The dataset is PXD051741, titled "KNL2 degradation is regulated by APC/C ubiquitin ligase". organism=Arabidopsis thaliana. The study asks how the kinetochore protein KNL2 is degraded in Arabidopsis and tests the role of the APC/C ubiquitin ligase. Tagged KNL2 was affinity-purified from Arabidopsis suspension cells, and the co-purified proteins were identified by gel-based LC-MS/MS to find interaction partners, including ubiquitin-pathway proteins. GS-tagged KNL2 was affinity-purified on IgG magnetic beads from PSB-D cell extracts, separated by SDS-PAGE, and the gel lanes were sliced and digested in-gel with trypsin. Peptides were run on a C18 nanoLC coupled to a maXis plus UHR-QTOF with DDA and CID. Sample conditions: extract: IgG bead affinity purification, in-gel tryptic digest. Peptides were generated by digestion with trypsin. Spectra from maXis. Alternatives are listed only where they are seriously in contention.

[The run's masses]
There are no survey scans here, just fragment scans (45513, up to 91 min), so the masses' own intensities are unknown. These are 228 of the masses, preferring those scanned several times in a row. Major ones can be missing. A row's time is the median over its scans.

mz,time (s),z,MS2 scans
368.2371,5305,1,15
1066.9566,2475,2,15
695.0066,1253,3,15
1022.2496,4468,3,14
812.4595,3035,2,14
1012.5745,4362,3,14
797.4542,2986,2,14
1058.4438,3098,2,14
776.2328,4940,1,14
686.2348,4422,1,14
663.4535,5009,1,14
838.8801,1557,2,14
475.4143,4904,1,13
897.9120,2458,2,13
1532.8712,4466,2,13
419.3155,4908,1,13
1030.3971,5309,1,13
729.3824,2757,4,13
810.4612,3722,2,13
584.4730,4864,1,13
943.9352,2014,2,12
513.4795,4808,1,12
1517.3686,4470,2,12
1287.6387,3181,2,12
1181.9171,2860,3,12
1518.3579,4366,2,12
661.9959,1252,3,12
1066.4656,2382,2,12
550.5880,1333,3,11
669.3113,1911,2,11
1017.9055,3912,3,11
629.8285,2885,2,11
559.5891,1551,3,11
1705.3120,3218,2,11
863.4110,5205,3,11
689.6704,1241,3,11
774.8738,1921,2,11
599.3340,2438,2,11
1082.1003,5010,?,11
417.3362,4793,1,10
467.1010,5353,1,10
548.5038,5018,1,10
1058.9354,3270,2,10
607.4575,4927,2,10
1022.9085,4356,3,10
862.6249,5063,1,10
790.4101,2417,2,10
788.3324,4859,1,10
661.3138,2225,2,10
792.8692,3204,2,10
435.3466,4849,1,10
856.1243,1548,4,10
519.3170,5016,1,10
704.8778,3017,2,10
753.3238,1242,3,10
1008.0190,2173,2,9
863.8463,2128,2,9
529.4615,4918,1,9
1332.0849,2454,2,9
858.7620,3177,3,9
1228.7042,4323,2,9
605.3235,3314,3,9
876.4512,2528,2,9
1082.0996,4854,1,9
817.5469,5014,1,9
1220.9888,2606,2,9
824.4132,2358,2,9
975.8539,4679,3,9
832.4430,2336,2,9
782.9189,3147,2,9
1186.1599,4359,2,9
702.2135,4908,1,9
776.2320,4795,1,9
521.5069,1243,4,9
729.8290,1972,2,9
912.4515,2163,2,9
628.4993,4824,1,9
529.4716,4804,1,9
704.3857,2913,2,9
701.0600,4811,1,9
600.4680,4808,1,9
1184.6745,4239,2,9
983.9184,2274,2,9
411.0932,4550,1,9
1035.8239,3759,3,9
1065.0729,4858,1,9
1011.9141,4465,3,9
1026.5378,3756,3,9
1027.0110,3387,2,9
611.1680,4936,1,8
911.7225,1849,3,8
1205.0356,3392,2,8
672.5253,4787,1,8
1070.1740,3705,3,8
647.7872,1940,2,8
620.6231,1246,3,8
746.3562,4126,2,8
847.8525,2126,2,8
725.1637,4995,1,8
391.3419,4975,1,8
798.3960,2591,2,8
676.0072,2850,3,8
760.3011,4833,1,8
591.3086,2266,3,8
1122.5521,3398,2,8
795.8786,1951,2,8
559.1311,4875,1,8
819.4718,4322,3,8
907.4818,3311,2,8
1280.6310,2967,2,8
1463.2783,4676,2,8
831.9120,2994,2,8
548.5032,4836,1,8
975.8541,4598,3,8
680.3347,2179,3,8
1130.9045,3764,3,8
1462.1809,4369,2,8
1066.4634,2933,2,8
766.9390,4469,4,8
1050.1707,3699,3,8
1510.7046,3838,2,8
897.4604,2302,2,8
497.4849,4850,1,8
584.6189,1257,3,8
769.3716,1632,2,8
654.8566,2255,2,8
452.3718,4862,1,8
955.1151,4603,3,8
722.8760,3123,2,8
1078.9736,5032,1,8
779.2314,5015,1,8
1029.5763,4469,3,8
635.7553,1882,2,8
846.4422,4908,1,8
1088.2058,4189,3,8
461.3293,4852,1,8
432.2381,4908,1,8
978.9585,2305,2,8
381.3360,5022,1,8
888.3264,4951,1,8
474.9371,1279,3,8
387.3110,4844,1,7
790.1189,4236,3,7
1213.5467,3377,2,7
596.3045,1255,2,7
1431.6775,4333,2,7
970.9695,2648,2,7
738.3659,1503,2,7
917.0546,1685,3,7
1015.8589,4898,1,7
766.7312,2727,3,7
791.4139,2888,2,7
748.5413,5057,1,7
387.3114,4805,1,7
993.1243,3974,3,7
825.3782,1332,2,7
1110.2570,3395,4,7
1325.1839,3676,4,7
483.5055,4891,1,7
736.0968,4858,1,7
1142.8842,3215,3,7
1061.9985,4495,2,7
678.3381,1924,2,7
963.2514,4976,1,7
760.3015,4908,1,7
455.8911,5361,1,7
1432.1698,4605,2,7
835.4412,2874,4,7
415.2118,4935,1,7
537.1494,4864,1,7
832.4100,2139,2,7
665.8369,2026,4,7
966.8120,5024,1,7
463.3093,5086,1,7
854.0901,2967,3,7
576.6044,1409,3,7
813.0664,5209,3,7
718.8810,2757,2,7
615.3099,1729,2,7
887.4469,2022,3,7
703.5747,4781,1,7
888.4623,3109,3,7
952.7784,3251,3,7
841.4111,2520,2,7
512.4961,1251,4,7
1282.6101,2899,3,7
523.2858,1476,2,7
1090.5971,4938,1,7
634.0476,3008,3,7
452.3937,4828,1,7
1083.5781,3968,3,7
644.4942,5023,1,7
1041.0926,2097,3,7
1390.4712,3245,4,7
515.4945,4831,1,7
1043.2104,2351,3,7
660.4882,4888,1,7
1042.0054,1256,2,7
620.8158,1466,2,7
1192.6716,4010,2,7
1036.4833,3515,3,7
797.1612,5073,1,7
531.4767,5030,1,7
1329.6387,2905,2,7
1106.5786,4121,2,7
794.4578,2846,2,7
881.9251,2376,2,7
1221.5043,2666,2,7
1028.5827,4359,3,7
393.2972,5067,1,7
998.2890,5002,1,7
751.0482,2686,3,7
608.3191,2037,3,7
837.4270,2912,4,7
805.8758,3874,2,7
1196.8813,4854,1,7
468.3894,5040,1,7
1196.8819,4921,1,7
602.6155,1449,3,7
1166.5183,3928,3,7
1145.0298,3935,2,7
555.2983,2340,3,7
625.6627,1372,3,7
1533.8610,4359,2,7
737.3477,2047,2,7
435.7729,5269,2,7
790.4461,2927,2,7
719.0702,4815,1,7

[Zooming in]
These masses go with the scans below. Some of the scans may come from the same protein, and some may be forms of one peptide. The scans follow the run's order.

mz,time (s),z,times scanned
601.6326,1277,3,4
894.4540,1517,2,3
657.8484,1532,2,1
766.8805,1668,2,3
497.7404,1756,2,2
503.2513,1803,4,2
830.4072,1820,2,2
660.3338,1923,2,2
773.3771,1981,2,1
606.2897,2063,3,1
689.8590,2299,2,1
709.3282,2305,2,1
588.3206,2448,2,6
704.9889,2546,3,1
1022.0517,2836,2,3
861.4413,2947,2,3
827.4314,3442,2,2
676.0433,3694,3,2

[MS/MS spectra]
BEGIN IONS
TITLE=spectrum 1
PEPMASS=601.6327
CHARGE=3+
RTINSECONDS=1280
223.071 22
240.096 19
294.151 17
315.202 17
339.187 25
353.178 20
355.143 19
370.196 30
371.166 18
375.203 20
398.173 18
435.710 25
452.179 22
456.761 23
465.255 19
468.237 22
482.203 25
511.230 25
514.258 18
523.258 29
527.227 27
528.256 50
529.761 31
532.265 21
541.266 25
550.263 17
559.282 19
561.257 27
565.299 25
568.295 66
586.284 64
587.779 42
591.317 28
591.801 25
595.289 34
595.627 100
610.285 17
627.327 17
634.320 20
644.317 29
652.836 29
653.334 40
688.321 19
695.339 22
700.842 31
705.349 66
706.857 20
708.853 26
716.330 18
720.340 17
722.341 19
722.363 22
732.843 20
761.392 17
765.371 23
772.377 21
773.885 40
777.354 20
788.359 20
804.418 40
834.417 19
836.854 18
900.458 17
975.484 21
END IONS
Peaks accounted for: 568.295 -> y4+, 705.349 -> y5+ +H, 353.178 -> y5++, 804.418 -> y6+ +V, 468.237 -> y7++ +M, 532.265 -> y8++ +Q, 652.836 -> y10++ +LQ, 773.885 -> y12++ +NQ, 371.166 -> b3+ +QQN, 688.321 -> y5-NH3+, 587.779 -> y9-NH3++, 644.317 -> y10-NH3++, 765.371 -> y12-NH3++, 240.096 -> b2-NH3+, 482.203 -> b4-NH3+, 595.289 -> b5-NH3+, 722.363 -> b6-H2O+, 595.627 -> parent-H2O+++, 653.334 -> y10++ M+1
Suggested sequence: QQNQLQQMVHQQHR 99%
Protein: tRNA uridine 5-carboxymethylaminomethyl modification enzyme C-terminal subdomain domain-containing protein (AXX17_At2g08580, A0A178VS88)

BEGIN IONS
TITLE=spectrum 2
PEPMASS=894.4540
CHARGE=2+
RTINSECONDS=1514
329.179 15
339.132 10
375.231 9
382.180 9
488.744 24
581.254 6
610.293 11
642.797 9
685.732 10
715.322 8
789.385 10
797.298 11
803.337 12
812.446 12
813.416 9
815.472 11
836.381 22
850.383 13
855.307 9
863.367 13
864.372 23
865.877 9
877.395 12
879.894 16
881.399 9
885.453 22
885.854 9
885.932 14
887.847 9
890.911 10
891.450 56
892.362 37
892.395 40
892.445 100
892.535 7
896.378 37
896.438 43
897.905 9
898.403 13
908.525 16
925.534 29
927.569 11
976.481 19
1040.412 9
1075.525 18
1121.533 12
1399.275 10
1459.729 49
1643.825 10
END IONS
Peaks accounted for: 863.367 -> y8+, 1075.525 -> y10+ +VL, 1459.729 -> y14+, 329.179 -> b3+ +KAE, 812.446 -> b8+, 925.534 -> b9+ +L, 908.525 -> b9-NH3+, 885.453 -> parent-H2O++, 885.932 -> parent-NH3++
Suggested sequence: KAEPSTVVLPSNESSDK 90%
Protein: Threonine--tRNA ligase, chloroplastic/mitochondrial 2 (EMB2761, F4IFC5)

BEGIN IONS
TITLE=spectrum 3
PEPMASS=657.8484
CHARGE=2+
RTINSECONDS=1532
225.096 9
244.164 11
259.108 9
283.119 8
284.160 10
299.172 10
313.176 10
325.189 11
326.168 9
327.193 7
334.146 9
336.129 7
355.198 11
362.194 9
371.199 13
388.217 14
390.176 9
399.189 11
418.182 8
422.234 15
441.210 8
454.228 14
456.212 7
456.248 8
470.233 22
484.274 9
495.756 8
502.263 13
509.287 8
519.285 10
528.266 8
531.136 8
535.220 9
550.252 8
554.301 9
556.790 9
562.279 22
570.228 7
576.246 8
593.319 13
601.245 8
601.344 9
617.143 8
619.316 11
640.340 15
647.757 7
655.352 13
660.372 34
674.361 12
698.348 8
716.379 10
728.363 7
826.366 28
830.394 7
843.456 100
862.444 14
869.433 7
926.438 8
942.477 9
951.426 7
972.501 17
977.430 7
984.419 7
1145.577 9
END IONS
Peaks accounted for: 244.164 -> y2+ +PK, 388.217 -> y4+ +SG, 562.279 -> y6+ +SS, 843.456 -> y9+ +PAI, 422.234 -> y9++, 972.501 -> y10+ +E, 640.340 -> b7+, 284.160 -> y3-NH3+, 371.199 -> y4-NH3+, 528.266 -> y11-H2O++, 325.189 -> b4-H2O+, 454.228 -> b5-H2O+, 399.189 -> int(ATEP), 456.248 -> int(PAISS)
Suggested sequence: AVATEPAISSSGPK 90%
Protein: Threonine--tRNA ligase, chloroplastic/mitochondrial 2 (EMB2761, F4IFC5)

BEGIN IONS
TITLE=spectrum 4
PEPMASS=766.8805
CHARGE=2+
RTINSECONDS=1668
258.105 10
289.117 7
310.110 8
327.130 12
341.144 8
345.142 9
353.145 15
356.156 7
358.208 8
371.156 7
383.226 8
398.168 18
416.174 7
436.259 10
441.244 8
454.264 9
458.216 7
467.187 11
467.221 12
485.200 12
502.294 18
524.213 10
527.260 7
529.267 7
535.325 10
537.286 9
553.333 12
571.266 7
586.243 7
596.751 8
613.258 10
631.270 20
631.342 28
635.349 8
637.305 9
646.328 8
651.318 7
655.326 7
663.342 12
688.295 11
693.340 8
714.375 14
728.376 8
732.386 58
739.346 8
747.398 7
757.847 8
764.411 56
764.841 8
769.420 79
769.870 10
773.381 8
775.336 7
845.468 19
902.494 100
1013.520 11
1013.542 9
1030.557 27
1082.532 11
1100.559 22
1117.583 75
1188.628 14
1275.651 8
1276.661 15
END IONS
Peaks accounted for: 502.294 -> y4+, 631.342 -> y5+ +E, 732.386 -> y6+ +T, 845.468 -> y7+ +L, 902.494 -> y8+ +G, 1030.557 -> y9+ +Q, 1117.583 -> y10+ +S, 1188.628 -> y11+ +A, 1275.651 -> y12+ +S, 258.105 -> b3+ +AGE, 345.142 -> b4+ +S, 416.174 -> b5+ +A, 631.270 -> b7+ +SQ, 688.295 -> b8+ +G, 714.375 -> y6-H2O+, 1013.520 -> y9-NH3+, 1100.559 -> y10-NH3+, 327.130 -> b4-H2O+, 398.168 -> b5-H2O+, 485.200 -> b6-H2O+, 613.258 -> b7-H2O+
Suggested sequence: AGESASQGLTENLQK 99%
Protein: tRNA uridine 5-carboxymethylaminomethyl modification enzyme C-terminal subdomain domain-containing protein (AXX17_At2g08580, A0A178VS88)

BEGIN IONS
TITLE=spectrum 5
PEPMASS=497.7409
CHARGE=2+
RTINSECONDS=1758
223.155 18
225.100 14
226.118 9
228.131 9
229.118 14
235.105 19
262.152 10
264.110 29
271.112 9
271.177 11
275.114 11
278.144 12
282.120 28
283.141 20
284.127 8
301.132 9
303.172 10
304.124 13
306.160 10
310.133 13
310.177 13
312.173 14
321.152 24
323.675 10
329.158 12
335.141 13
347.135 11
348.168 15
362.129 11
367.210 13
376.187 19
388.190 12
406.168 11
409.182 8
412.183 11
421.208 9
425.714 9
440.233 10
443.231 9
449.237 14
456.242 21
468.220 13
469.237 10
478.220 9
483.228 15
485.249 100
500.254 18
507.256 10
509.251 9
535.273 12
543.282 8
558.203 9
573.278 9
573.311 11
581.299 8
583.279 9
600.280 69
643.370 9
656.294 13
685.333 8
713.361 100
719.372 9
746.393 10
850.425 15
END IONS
Peaks accounted for: 485.249 -> y3+ +FYR, 600.280 -> y4+ +D, 713.361 -> y5+ +L, 850.425 -> y6+ +H, 425.714 -> y6++, 282.120 -> b3+ +SGH, 329.158 -> b6++ +LDF, 321.152 -> y2-NH3+, 468.220 -> y3-NH3+, 264.110 -> b3-H2O+, 376.187 -> int(LDF)
Suggested sequence: SGHLDFYR 98%
Protein: Threonine--tRNA ligase, chloroplastic/mitochondrial 2 (EMB2761, F4IFC5)

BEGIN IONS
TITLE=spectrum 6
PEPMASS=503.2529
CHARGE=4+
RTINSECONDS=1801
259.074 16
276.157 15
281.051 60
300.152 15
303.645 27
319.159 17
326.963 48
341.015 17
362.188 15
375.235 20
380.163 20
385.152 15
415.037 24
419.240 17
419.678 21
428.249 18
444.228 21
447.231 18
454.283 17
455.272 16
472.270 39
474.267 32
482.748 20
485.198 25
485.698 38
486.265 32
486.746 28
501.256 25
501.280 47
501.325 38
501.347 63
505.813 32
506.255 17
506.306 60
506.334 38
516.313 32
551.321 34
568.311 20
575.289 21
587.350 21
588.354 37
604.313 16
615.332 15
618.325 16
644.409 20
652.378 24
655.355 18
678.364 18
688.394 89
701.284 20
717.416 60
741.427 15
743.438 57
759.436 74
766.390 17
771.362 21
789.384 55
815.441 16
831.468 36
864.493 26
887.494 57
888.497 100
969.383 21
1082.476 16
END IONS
Peaks accounted for: 454.283 -> y4+, 551.321 -> y5+ +P, 652.378 -> y6+ +T, 815.441 -> y7+ +Y, 969.383 -> b8+, 485.198 -> b8++, 1082.476 -> b9+ +L
Suggested sequence: MHVEHGYDLIYTPHVAK 90%
Protein: Threonine--tRNA ligase, chloroplastic/mitochondrial 2 (EMB2761, F4IFC5)

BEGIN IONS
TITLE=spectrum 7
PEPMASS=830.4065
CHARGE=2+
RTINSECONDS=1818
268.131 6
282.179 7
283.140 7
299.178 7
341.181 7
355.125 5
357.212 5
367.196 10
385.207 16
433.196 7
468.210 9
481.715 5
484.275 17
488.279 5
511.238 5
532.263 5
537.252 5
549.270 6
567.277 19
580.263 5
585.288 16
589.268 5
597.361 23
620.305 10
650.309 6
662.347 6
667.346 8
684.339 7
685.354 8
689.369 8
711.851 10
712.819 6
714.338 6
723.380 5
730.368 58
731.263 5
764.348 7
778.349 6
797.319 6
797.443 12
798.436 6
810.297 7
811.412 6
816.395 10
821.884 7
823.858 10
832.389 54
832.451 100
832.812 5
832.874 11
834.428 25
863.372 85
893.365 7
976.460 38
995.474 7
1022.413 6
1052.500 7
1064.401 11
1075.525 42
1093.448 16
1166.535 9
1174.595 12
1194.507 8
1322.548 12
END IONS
Against scan 2, this peptide measures about 128.09 Da lighter. Recurring here: that scan's y8+ and y10+. Shifted by that mass: scan 2's b9+ to 797.443 (b8+ here).
Peaks accounted for: 863.372 -> y8+, 976.460 -> y9+ +L, 1075.525 -> y10+ +V, 1174.595 -> y11+ +V, 730.368 -> y14++ +PST, 585.288 -> b6+, 797.443 -> b8+ +VL, 468.210 -> b5-H2O+, 567.277 -> b6-H2O+, 385.207 -> int(PSTV), 484.275 -> int(PSTVV), 597.361 -> int(PSTVVL)
Suggested sequence: AEPSTVVLPSNESSDK 90%
Protein: Threonine--tRNA ligase, chloroplastic/mitochondrial 2 (EMB2761, F4IFC5)

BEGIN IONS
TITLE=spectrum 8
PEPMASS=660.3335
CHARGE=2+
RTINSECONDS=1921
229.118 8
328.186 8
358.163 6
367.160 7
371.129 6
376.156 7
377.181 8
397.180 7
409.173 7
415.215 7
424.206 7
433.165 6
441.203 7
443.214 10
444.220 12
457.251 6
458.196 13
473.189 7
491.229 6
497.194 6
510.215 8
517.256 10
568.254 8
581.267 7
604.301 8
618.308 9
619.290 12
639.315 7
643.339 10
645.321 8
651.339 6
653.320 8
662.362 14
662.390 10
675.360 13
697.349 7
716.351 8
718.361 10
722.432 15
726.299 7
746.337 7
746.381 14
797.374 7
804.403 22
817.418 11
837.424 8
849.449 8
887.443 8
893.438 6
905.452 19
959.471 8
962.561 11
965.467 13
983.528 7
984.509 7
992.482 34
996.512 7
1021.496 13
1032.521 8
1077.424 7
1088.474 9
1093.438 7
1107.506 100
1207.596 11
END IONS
Peaks accounted for: 675.360 -> y5+, 804.403 -> y6+ +E, 905.452 -> y7+ +T, 992.482 -> y8+ +S, 1107.506 -> y9+ +D, 328.186 -> b3+ +IVD, 415.215 -> b4+ +S, 887.443 -> y7-H2O+, 444.220 -> y7-H2O++
Suggested sequence: IVDSTENLC(cam)IR 99%
Protein: tRNA uridine 5-carboxymethylaminomethyl modification enzyme C-terminal subdomain domain-containing protein (AXX17_At2g08580, A0A178VS88)

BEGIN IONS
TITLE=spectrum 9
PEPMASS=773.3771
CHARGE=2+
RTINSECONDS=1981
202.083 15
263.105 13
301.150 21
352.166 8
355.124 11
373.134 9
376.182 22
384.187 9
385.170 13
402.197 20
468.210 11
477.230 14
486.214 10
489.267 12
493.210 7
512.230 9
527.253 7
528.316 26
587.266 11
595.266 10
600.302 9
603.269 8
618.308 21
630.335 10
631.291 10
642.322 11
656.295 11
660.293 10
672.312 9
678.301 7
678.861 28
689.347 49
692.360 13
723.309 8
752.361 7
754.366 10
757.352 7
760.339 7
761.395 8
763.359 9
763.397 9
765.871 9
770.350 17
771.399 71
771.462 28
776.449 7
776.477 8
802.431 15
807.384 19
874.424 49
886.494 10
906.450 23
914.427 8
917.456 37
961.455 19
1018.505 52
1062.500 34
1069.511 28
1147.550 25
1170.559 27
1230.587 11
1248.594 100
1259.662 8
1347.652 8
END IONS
Peaks accounted for: 692.360 -> y6+, 807.384 -> y7+ +D, 906.450 -> y8+ +V, 1069.511 -> y9+ +Y, 1170.559 -> y10+ +T, 642.322 -> y11++ +I, 263.105 -> b2+ +FD, 376.182 -> b3+ +I, 477.230 -> b4+ +T
Suggested sequence: FDITYVDTNSDKK 90%
Protein: Threonine--tRNA ligase, chloroplastic/mitochondrial 2 (EMB2761, F4IFC5)

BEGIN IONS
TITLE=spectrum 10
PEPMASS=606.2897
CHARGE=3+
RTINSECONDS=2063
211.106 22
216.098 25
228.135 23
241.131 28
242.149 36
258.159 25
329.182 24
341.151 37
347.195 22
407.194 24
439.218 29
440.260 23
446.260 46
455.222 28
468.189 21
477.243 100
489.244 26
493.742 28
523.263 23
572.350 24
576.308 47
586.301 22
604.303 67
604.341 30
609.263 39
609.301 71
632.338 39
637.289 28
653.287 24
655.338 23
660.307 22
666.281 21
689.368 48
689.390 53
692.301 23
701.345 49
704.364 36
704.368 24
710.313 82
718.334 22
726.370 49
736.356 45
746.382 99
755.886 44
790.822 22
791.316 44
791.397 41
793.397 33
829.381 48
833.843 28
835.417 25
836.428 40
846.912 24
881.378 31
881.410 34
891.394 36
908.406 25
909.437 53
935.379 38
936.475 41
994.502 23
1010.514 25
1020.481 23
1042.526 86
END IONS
Peaks accounted for: 347.195 -> y3+ +EAK, 446.260 -> y4+ +V, 632.338 -> y5+ +W, 689.368 -> y6+ +G, 746.382 -> y7+ +G, 909.437 -> y8+ +Y, 455.222 -> y8++, 1010.514 -> y9+ +T, 609.263 -> b5+, 710.313 -> b6+ +T, 908.406 -> b8+ +PT, 329.182 -> y3-H2O+, 660.307 -> y12-H2O++, 692.301 -> b6-H2O+, 891.394 -> b8-NH3+
Suggested sequence: DNLHETPTYGGWVEAK 99%
Protein: tRNA uridine 5-carboxymethylaminomethyl modification enzyme C-terminal subdomain domain-containing protein (AXX17_At2g08580, A0A178VS88)

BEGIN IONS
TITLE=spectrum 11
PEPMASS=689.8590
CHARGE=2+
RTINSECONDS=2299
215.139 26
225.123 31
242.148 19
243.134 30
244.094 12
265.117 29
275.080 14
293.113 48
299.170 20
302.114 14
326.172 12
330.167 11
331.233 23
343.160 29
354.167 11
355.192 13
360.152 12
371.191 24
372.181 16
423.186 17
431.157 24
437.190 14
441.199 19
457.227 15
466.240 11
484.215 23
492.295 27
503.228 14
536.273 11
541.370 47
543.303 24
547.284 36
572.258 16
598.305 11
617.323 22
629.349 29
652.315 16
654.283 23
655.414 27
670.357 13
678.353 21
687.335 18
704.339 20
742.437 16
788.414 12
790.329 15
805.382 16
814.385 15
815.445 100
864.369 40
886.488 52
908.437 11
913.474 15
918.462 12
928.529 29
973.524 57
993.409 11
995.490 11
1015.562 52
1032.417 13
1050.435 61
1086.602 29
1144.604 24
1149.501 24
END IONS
Peaks accounted for: 492.295 -> y4+, 629.349 -> y5+ +H, 742.437 -> y6+ +L, 886.488 -> y8+ +GS, 973.524 -> y9+ +S, 1086.602 -> y10+ +L, 293.113 -> b2+ +YE, 265.117 -> a2+
Suggested sequence: YELSGSLHGLFR 99%
Protein: Threonine--tRNA ligase, chloroplastic/mitochondrial 2 (EMB2761, F4IFC5)
Probably mixed in: LQEIWDEVGESDDERDK [z=3] - 242.148 -> b2+, 371.191 -> b3+, 547.284 -> y4+, 670.357 -> b5+, 864.369 -> y7+, 993.409 -> y8+, 1050.435 -> y9+, 1149.501 -> y10+

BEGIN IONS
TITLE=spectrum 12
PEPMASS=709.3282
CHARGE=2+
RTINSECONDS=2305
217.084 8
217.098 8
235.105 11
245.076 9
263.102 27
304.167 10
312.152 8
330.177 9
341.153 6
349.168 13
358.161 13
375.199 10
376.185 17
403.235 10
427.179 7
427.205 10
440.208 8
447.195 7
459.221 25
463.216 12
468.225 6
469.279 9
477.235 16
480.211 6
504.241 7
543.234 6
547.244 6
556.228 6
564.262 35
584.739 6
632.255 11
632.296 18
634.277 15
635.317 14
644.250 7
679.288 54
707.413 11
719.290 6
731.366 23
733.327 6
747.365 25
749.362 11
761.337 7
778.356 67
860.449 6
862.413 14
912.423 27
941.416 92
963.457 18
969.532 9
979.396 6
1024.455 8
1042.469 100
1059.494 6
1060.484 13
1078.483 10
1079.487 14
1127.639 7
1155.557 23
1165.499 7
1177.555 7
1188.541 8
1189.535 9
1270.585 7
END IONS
Relative to scan 9, this peptide measures about 128.10 Da lighter. Recurring here: scan 9's b2+, b3+ and b4+. Shifted by that mass: that scan's y6+ to 564.262 (y5+ here), y7+ to 679.288 (y6+ here), y8+ to 778.356 (y7+ here), y9+ to 941.416 (y8+ here), y10+ to 1042.469 (y9+ here).
Peaks accounted for: 349.168 -> y3+ +SDK, 463.216 -> y4+ +N, 564.262 -> y5+ +T, 679.288 -> y6+ +D, 778.356 -> y7+ +V, 941.416 -> y8+ +Y, 1042.469 -> y9+ +T, 1155.557 -> y10+ +I, 1270.585 -> y11+ +D, 263.102 -> b2+ +FD, 376.185 -> b3+ +I, 477.235 -> b4+ +T, 547.244 -> y5-NH3+, 761.337 -> y7-NH3+, 1024.455 -> y9-H2O+, 459.221 -> b4-H2O+, 235.105 -> a2+
Suggested sequence: FDITYVDTNSDK 99%
Protein: Threonine--tRNA ligase, chloroplastic/mitochondrial 2 (EMB2761, F4IFC5)

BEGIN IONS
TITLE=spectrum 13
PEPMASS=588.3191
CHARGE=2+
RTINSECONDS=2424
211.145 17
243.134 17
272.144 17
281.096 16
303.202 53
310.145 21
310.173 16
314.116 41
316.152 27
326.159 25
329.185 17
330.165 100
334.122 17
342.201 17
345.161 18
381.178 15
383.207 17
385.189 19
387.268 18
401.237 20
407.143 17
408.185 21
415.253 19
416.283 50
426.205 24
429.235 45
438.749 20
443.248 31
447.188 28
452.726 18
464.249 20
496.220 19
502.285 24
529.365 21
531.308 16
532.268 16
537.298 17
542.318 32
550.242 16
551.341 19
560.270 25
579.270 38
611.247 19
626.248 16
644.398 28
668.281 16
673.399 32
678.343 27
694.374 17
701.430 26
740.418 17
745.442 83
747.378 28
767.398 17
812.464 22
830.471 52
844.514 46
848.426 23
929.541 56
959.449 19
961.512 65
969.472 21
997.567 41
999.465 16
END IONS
Peaks accounted for: 303.202 -> y3+ +VGK, 416.283 -> y4+ +I, 529.365 -> y5+ +I, 644.398 -> y6+ +D, 745.442 -> y7+ +T, 844.514 -> y8+ +V, 314.116 -> b3-H2O+
Suggested sequence: EAMVTDIIVGK 99%
Protein: tRNA uridine 5-carboxymethylaminomethyl modification enzyme C-terminal subdomain domain-containing protein (AXX17_At2g08580, A0A178VS88)

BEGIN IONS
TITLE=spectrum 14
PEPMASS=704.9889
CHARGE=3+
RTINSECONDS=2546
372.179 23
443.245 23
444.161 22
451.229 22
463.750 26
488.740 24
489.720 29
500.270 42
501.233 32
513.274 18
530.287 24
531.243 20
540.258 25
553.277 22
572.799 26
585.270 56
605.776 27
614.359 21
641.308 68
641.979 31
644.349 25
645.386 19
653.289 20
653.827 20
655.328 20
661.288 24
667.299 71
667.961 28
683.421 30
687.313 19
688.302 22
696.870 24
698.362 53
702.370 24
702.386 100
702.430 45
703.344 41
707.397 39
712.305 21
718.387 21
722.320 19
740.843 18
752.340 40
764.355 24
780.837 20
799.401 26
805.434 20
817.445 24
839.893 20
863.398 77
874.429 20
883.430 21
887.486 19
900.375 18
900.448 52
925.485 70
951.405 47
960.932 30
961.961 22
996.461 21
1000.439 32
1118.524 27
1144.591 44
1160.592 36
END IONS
Peaks accounted for: 585.270 -> y5+, 698.362 -> y6+ +L, 799.401 -> y7+ +T, 900.448 -> y8+ +T, 1118.524 -> y10+ +SM, 641.308 -> y11++ +Y, 1000.439 -> y17++, 883.430 -> y8-NH3+, 960.932 -> b17-H2O++
Suggested sequence: LPDDLDYYSMTTLSHEGR 90%
Protein: tRNA uridine 5-carboxymethylaminomethyl modification enzyme C-terminal subdomain domain-containing protein (AXX17_At2g08580, A0A178VS88)

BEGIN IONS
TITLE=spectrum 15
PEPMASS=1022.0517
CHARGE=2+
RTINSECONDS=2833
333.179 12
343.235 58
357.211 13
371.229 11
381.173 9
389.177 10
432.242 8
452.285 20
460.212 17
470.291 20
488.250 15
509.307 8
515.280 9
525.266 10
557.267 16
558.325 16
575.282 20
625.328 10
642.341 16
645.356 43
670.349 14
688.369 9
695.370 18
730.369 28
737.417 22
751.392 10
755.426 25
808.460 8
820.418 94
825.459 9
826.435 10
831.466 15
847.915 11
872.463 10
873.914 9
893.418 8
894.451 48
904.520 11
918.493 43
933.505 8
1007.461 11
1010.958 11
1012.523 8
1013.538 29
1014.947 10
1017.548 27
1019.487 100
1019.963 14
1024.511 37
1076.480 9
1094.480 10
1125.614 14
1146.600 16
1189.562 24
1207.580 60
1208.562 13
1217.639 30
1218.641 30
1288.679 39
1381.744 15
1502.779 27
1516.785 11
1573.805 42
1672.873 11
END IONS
Peaks accounted for: 343.235 -> y3+ +PVK, 558.325 -> y5+ +SQ, 645.356 -> y6+ +S, 831.466 -> y8+ +SV, 918.493 -> y9+ +S, 1017.548 -> y10+ +V, 1146.600 -> y11+ +E, 1217.639 -> y12+ +A, 1288.679 -> y13+ +A, 1516.785 -> y15+ +DL, 1573.805 -> y16+ +G, 1672.873 -> y17+ +V, 872.463 -> y18++ +A, 371.229 -> b4+, 470.291 -> b5+ +V, 642.341 -> b7+ +GD, 755.426 -> b8+ +L, 1125.614 -> b12+, 452.285 -> b5-H2O+, 509.307 -> b6-H2O+, 737.417 -> b8-H2O+, 808.460 -> b9-H2O+, 1013.538 -> parent-NH3++, 357.211 -> int(SVAV), 1218.641 -> y12+ M+1
Suggested sequence: ISVAVGDLAAEVSSVSSQPVK 99%
Protein: tRNA uridine 5-carboxymethylaminomethyl modification enzyme C-terminal subdomain domain-containing protein (AXX17_At2g08580, A0A178VS88)

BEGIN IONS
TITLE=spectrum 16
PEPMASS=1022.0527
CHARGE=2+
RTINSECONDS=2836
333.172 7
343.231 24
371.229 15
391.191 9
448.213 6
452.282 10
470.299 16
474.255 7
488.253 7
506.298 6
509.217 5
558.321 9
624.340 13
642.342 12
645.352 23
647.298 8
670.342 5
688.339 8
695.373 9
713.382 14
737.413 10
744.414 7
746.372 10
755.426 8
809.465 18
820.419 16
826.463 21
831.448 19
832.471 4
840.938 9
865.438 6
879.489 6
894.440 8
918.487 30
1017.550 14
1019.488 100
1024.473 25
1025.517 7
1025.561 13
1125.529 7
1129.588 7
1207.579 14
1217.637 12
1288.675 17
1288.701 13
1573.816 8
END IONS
The same precursor as scan 15 and at about the same time. Recurring here: that scan's y5+, y6+, y8+, y9+, y10+, y12+, y13+ and y16+.
Peaks accounted for: 343.231 -> y3+ +PVK, 558.321 -> y5+ +SQ, 645.352 -> y6+ +S, 744.414 -> y7+ +V, 831.448 -> y8+ +S, 918.487 -> y9+ +S, 1017.550 -> y10+ +V, 1217.637 -> y12+ +AE, 1288.675 -> y13+ +A, 1573.816 -> y16+ +GDL, 371.229 -> b4+, 470.299 -> b5+ +V, 642.342 -> b7+ +GD, 755.426 -> b8+ +L, 826.463 -> b9+ +A, 1129.588 -> y11-NH3+, 452.282 -> b5-H2O+, 624.340 -> b7-H2O+, 737.413 -> b8-H2O+, 879.489 -> b10-H2O+
Suggested sequence: ISVAVGDLAAEVSSVSSQPVK 99%
Protein: tRNA uridine 5-carboxymethylaminomethyl modification enzyme C-terminal subdomain domain-containing protein (AXX17_At2g08580, A0A178VS88)

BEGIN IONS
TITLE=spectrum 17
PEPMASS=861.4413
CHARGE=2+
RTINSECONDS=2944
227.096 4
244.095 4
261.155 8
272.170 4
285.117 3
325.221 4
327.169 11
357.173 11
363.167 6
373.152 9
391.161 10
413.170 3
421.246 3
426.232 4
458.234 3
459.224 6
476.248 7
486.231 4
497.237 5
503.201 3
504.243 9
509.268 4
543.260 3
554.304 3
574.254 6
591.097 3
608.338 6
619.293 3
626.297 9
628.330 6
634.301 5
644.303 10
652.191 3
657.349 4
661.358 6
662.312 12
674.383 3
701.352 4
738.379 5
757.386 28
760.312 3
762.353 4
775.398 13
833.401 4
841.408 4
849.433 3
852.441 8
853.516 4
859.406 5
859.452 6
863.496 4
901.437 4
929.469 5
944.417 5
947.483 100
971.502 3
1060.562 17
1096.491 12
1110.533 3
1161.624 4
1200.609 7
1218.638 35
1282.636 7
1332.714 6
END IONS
Peaks accounted for: 261.155 -> y2+ +NK, 947.483 -> y8+, 1060.562 -> y9+ +I, 1161.624 -> y10+ +T, 1218.638 -> y11+ +G, 391.161 -> b4+, 504.243 -> b5+ +L, 662.312 -> b7+ +GT, 775.398 -> b8+ +I, 833.401 -> y7-NH3+, 929.469 -> y8-H2O+, 1200.609 -> y11-H2O+, 657.349 -> y12-H2O++, 373.152 -> b4-H2O+, 486.231 -> b5-H2O+, 543.260 -> b6-H2O+, 644.303 -> b7-H2O+, 757.386 -> b8-H2O+, 363.167 -> a4+, 476.248 -> a5+, 852.441 -> parent-H2O++, 357.173 -> int(GGEL)
Suggested sequence: FGGELGTIPVDDFINK 90%
Protein: a variant or close relative of Threonine--tRNA ligase, chloroplastic/mitochondrial 2 (EMB2761, F4IFC5)

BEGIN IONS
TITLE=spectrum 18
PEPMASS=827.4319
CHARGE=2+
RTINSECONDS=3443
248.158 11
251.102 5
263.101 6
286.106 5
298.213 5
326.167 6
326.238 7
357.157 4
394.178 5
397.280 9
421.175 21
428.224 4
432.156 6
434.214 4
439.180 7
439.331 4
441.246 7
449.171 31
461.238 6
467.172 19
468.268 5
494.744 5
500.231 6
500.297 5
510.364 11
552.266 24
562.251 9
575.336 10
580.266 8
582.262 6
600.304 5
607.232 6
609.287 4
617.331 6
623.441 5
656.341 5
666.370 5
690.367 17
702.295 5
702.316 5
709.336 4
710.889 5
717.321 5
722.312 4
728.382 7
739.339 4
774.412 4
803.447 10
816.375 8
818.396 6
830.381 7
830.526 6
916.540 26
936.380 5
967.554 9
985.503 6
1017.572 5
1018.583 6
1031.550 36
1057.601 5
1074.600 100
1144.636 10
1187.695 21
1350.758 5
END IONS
Peaks accounted for: 248.158 -> y2+ +TK, 575.336 -> y5+ +DLV, 690.367 -> y6+ +D, 803.447 -> y7+ +I, 916.540 -> y8+ +L, 1017.572 -> y9+ +T, 1074.600 -> y10+ +G, 1187.695 -> y11+ +I, 1350.758 -> y12+ +Y, 467.172 -> b4+, 580.266 -> b5+ +I, 500.297 -> y9-H2O++, 710.889 -> y13-NH3++, 286.106 -> b3-H2O+, 449.171 -> b4-H2O+, 562.251 -> b5-H2O+, 439.180 -> a4+, 552.266 -> a5+, 251.102 -> int(SY), 1018.583 -> y9+ M+1
Suggested sequence: ESSYIGTLIDDLVTK 99%
Protein: tRNA uridine 5-carboxymethylaminomethyl modification enzyme C-terminal subdomain domain-containing protein (AXX17_At2g08580, A0A178VS88)

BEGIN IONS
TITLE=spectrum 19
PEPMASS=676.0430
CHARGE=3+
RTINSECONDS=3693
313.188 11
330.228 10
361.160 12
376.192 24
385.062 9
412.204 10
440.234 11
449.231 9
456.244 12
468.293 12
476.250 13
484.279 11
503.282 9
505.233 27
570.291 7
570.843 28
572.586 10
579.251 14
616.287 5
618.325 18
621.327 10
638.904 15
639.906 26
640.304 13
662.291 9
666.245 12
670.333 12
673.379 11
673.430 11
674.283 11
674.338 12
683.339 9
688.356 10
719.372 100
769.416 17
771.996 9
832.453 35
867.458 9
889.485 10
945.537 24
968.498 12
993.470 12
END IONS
Peaks accounted for: 376.192 -> y3+ +SNR, 505.233 -> y4+ +E, 618.325 -> y5+ +L, 719.372 -> y6+ +T, 832.453 -> y7+ +I, 945.537 -> y8+ +L, 313.188 -> b4+, 683.339 -> b8+, 968.498 -> b11+ +ITA
Suggested sequence: VGGVSPADITALLITLESNR 90%
Protein: tRNA uridine 5-carboxymethylaminomethyl modification enzyme C-terminal subdomain domain-containing protein (AXX17_At2g08580, A0A178VS88)

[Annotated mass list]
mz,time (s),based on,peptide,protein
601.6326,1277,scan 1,QQNQLQQMVHQQHR,tRNA uridine 5-carboxymethylaminomethyl modification enzyme C-terminal subdomain domain-containing protein (A0A178VS88)
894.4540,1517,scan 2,KAEPSTVVLPSNESSDK,EMB2761
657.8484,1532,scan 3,AVATEPAISSSGPK,EMB2761
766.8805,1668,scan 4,AGESASQGLTENLQK,tRNA uridine 5-carboxymethylaminomethyl modification enzyme C-terminal subdomain domain-containing protein (A0A178VS88)
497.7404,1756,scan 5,SGHLDFYR,EMB2761
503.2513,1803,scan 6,MHVEHGYDLIYTPHVAK,EMB2761
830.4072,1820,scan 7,AEPSTVVLPSNESSDK,EMB2761
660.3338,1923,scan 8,IVDSTENLC(cam)IR,tRNA uridine 5-carboxymethylaminomethyl modification enzyme C-terminal subdomain domain-containing protein (A0A178VS88)
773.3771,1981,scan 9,FDITYVDTNSDKK,EMB2761
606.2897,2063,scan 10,DNLHETPTYGGWVEAK,tRNA uridine 5-carboxymethylaminomethyl modification enzyme C-terminal subdomain domain-containing protein (A0A178VS88)
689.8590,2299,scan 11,YELSGSLHGLFR,EMB2761
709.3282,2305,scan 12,FDITYVDTNSDK,EMB2761
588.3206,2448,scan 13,EAMVTDIIVGK,tRNA uridine 5-carboxymethylaminomethyl modification enzyme C-terminal subdomain domain-containing protein (A0A178VS88)
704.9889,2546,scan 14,LPDDLDYYSMTTLSHEGR,tRNA uridine 5-carboxymethylaminomethyl modification enzyme C-terminal subdomain domain-containing protein (A0A178VS88)
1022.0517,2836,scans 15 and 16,ISVAVGDLAAEVSSVSSQPVK,tRNA uridine 5-carboxymethylaminomethyl modification enzyme C-terminal subdomain domain-containing protein (A0A178VS88)
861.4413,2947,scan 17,FGGELGTIPVDDFINK,a variant or close relative of EMB2761
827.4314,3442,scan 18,ESSYIGTLIDDLVTK,tRNA uridine 5-carboxymethylaminomethyl modification enzyme C-terminal subdomain domain-containing protein (A0A178VS88)
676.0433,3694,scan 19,VGGVSPADITALLITLESNR,tRNA uridine 5-carboxymethylaminomethyl modification enzyme C-terminal subdomain domain-containing protein (A0A178VS88)

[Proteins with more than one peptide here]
- Scans 1, 4, 8, 10, 13, 14, 15, 16, 18 and 19: 9 peptides of tRNA uridine 5-carboxymethylaminomethyl modification enzyme C-terminal subdomain domain-containing protein (AXX17_At2g08580, A0A178VS88). These scans cover residues 576-597, 641-655, 723-738, 872-886, 951-971, 1021-1034, 1036-1053 and 1070-1089 of its 1122 residues.
- Scans 2, 3, 5, 6, 7, 9, 11, 12 and 17: 9 peptides of Threonine--tRNA ligase, chloroplastic/mitochondrial 2 (EMB2761, F4IFC5) or of its close relatives.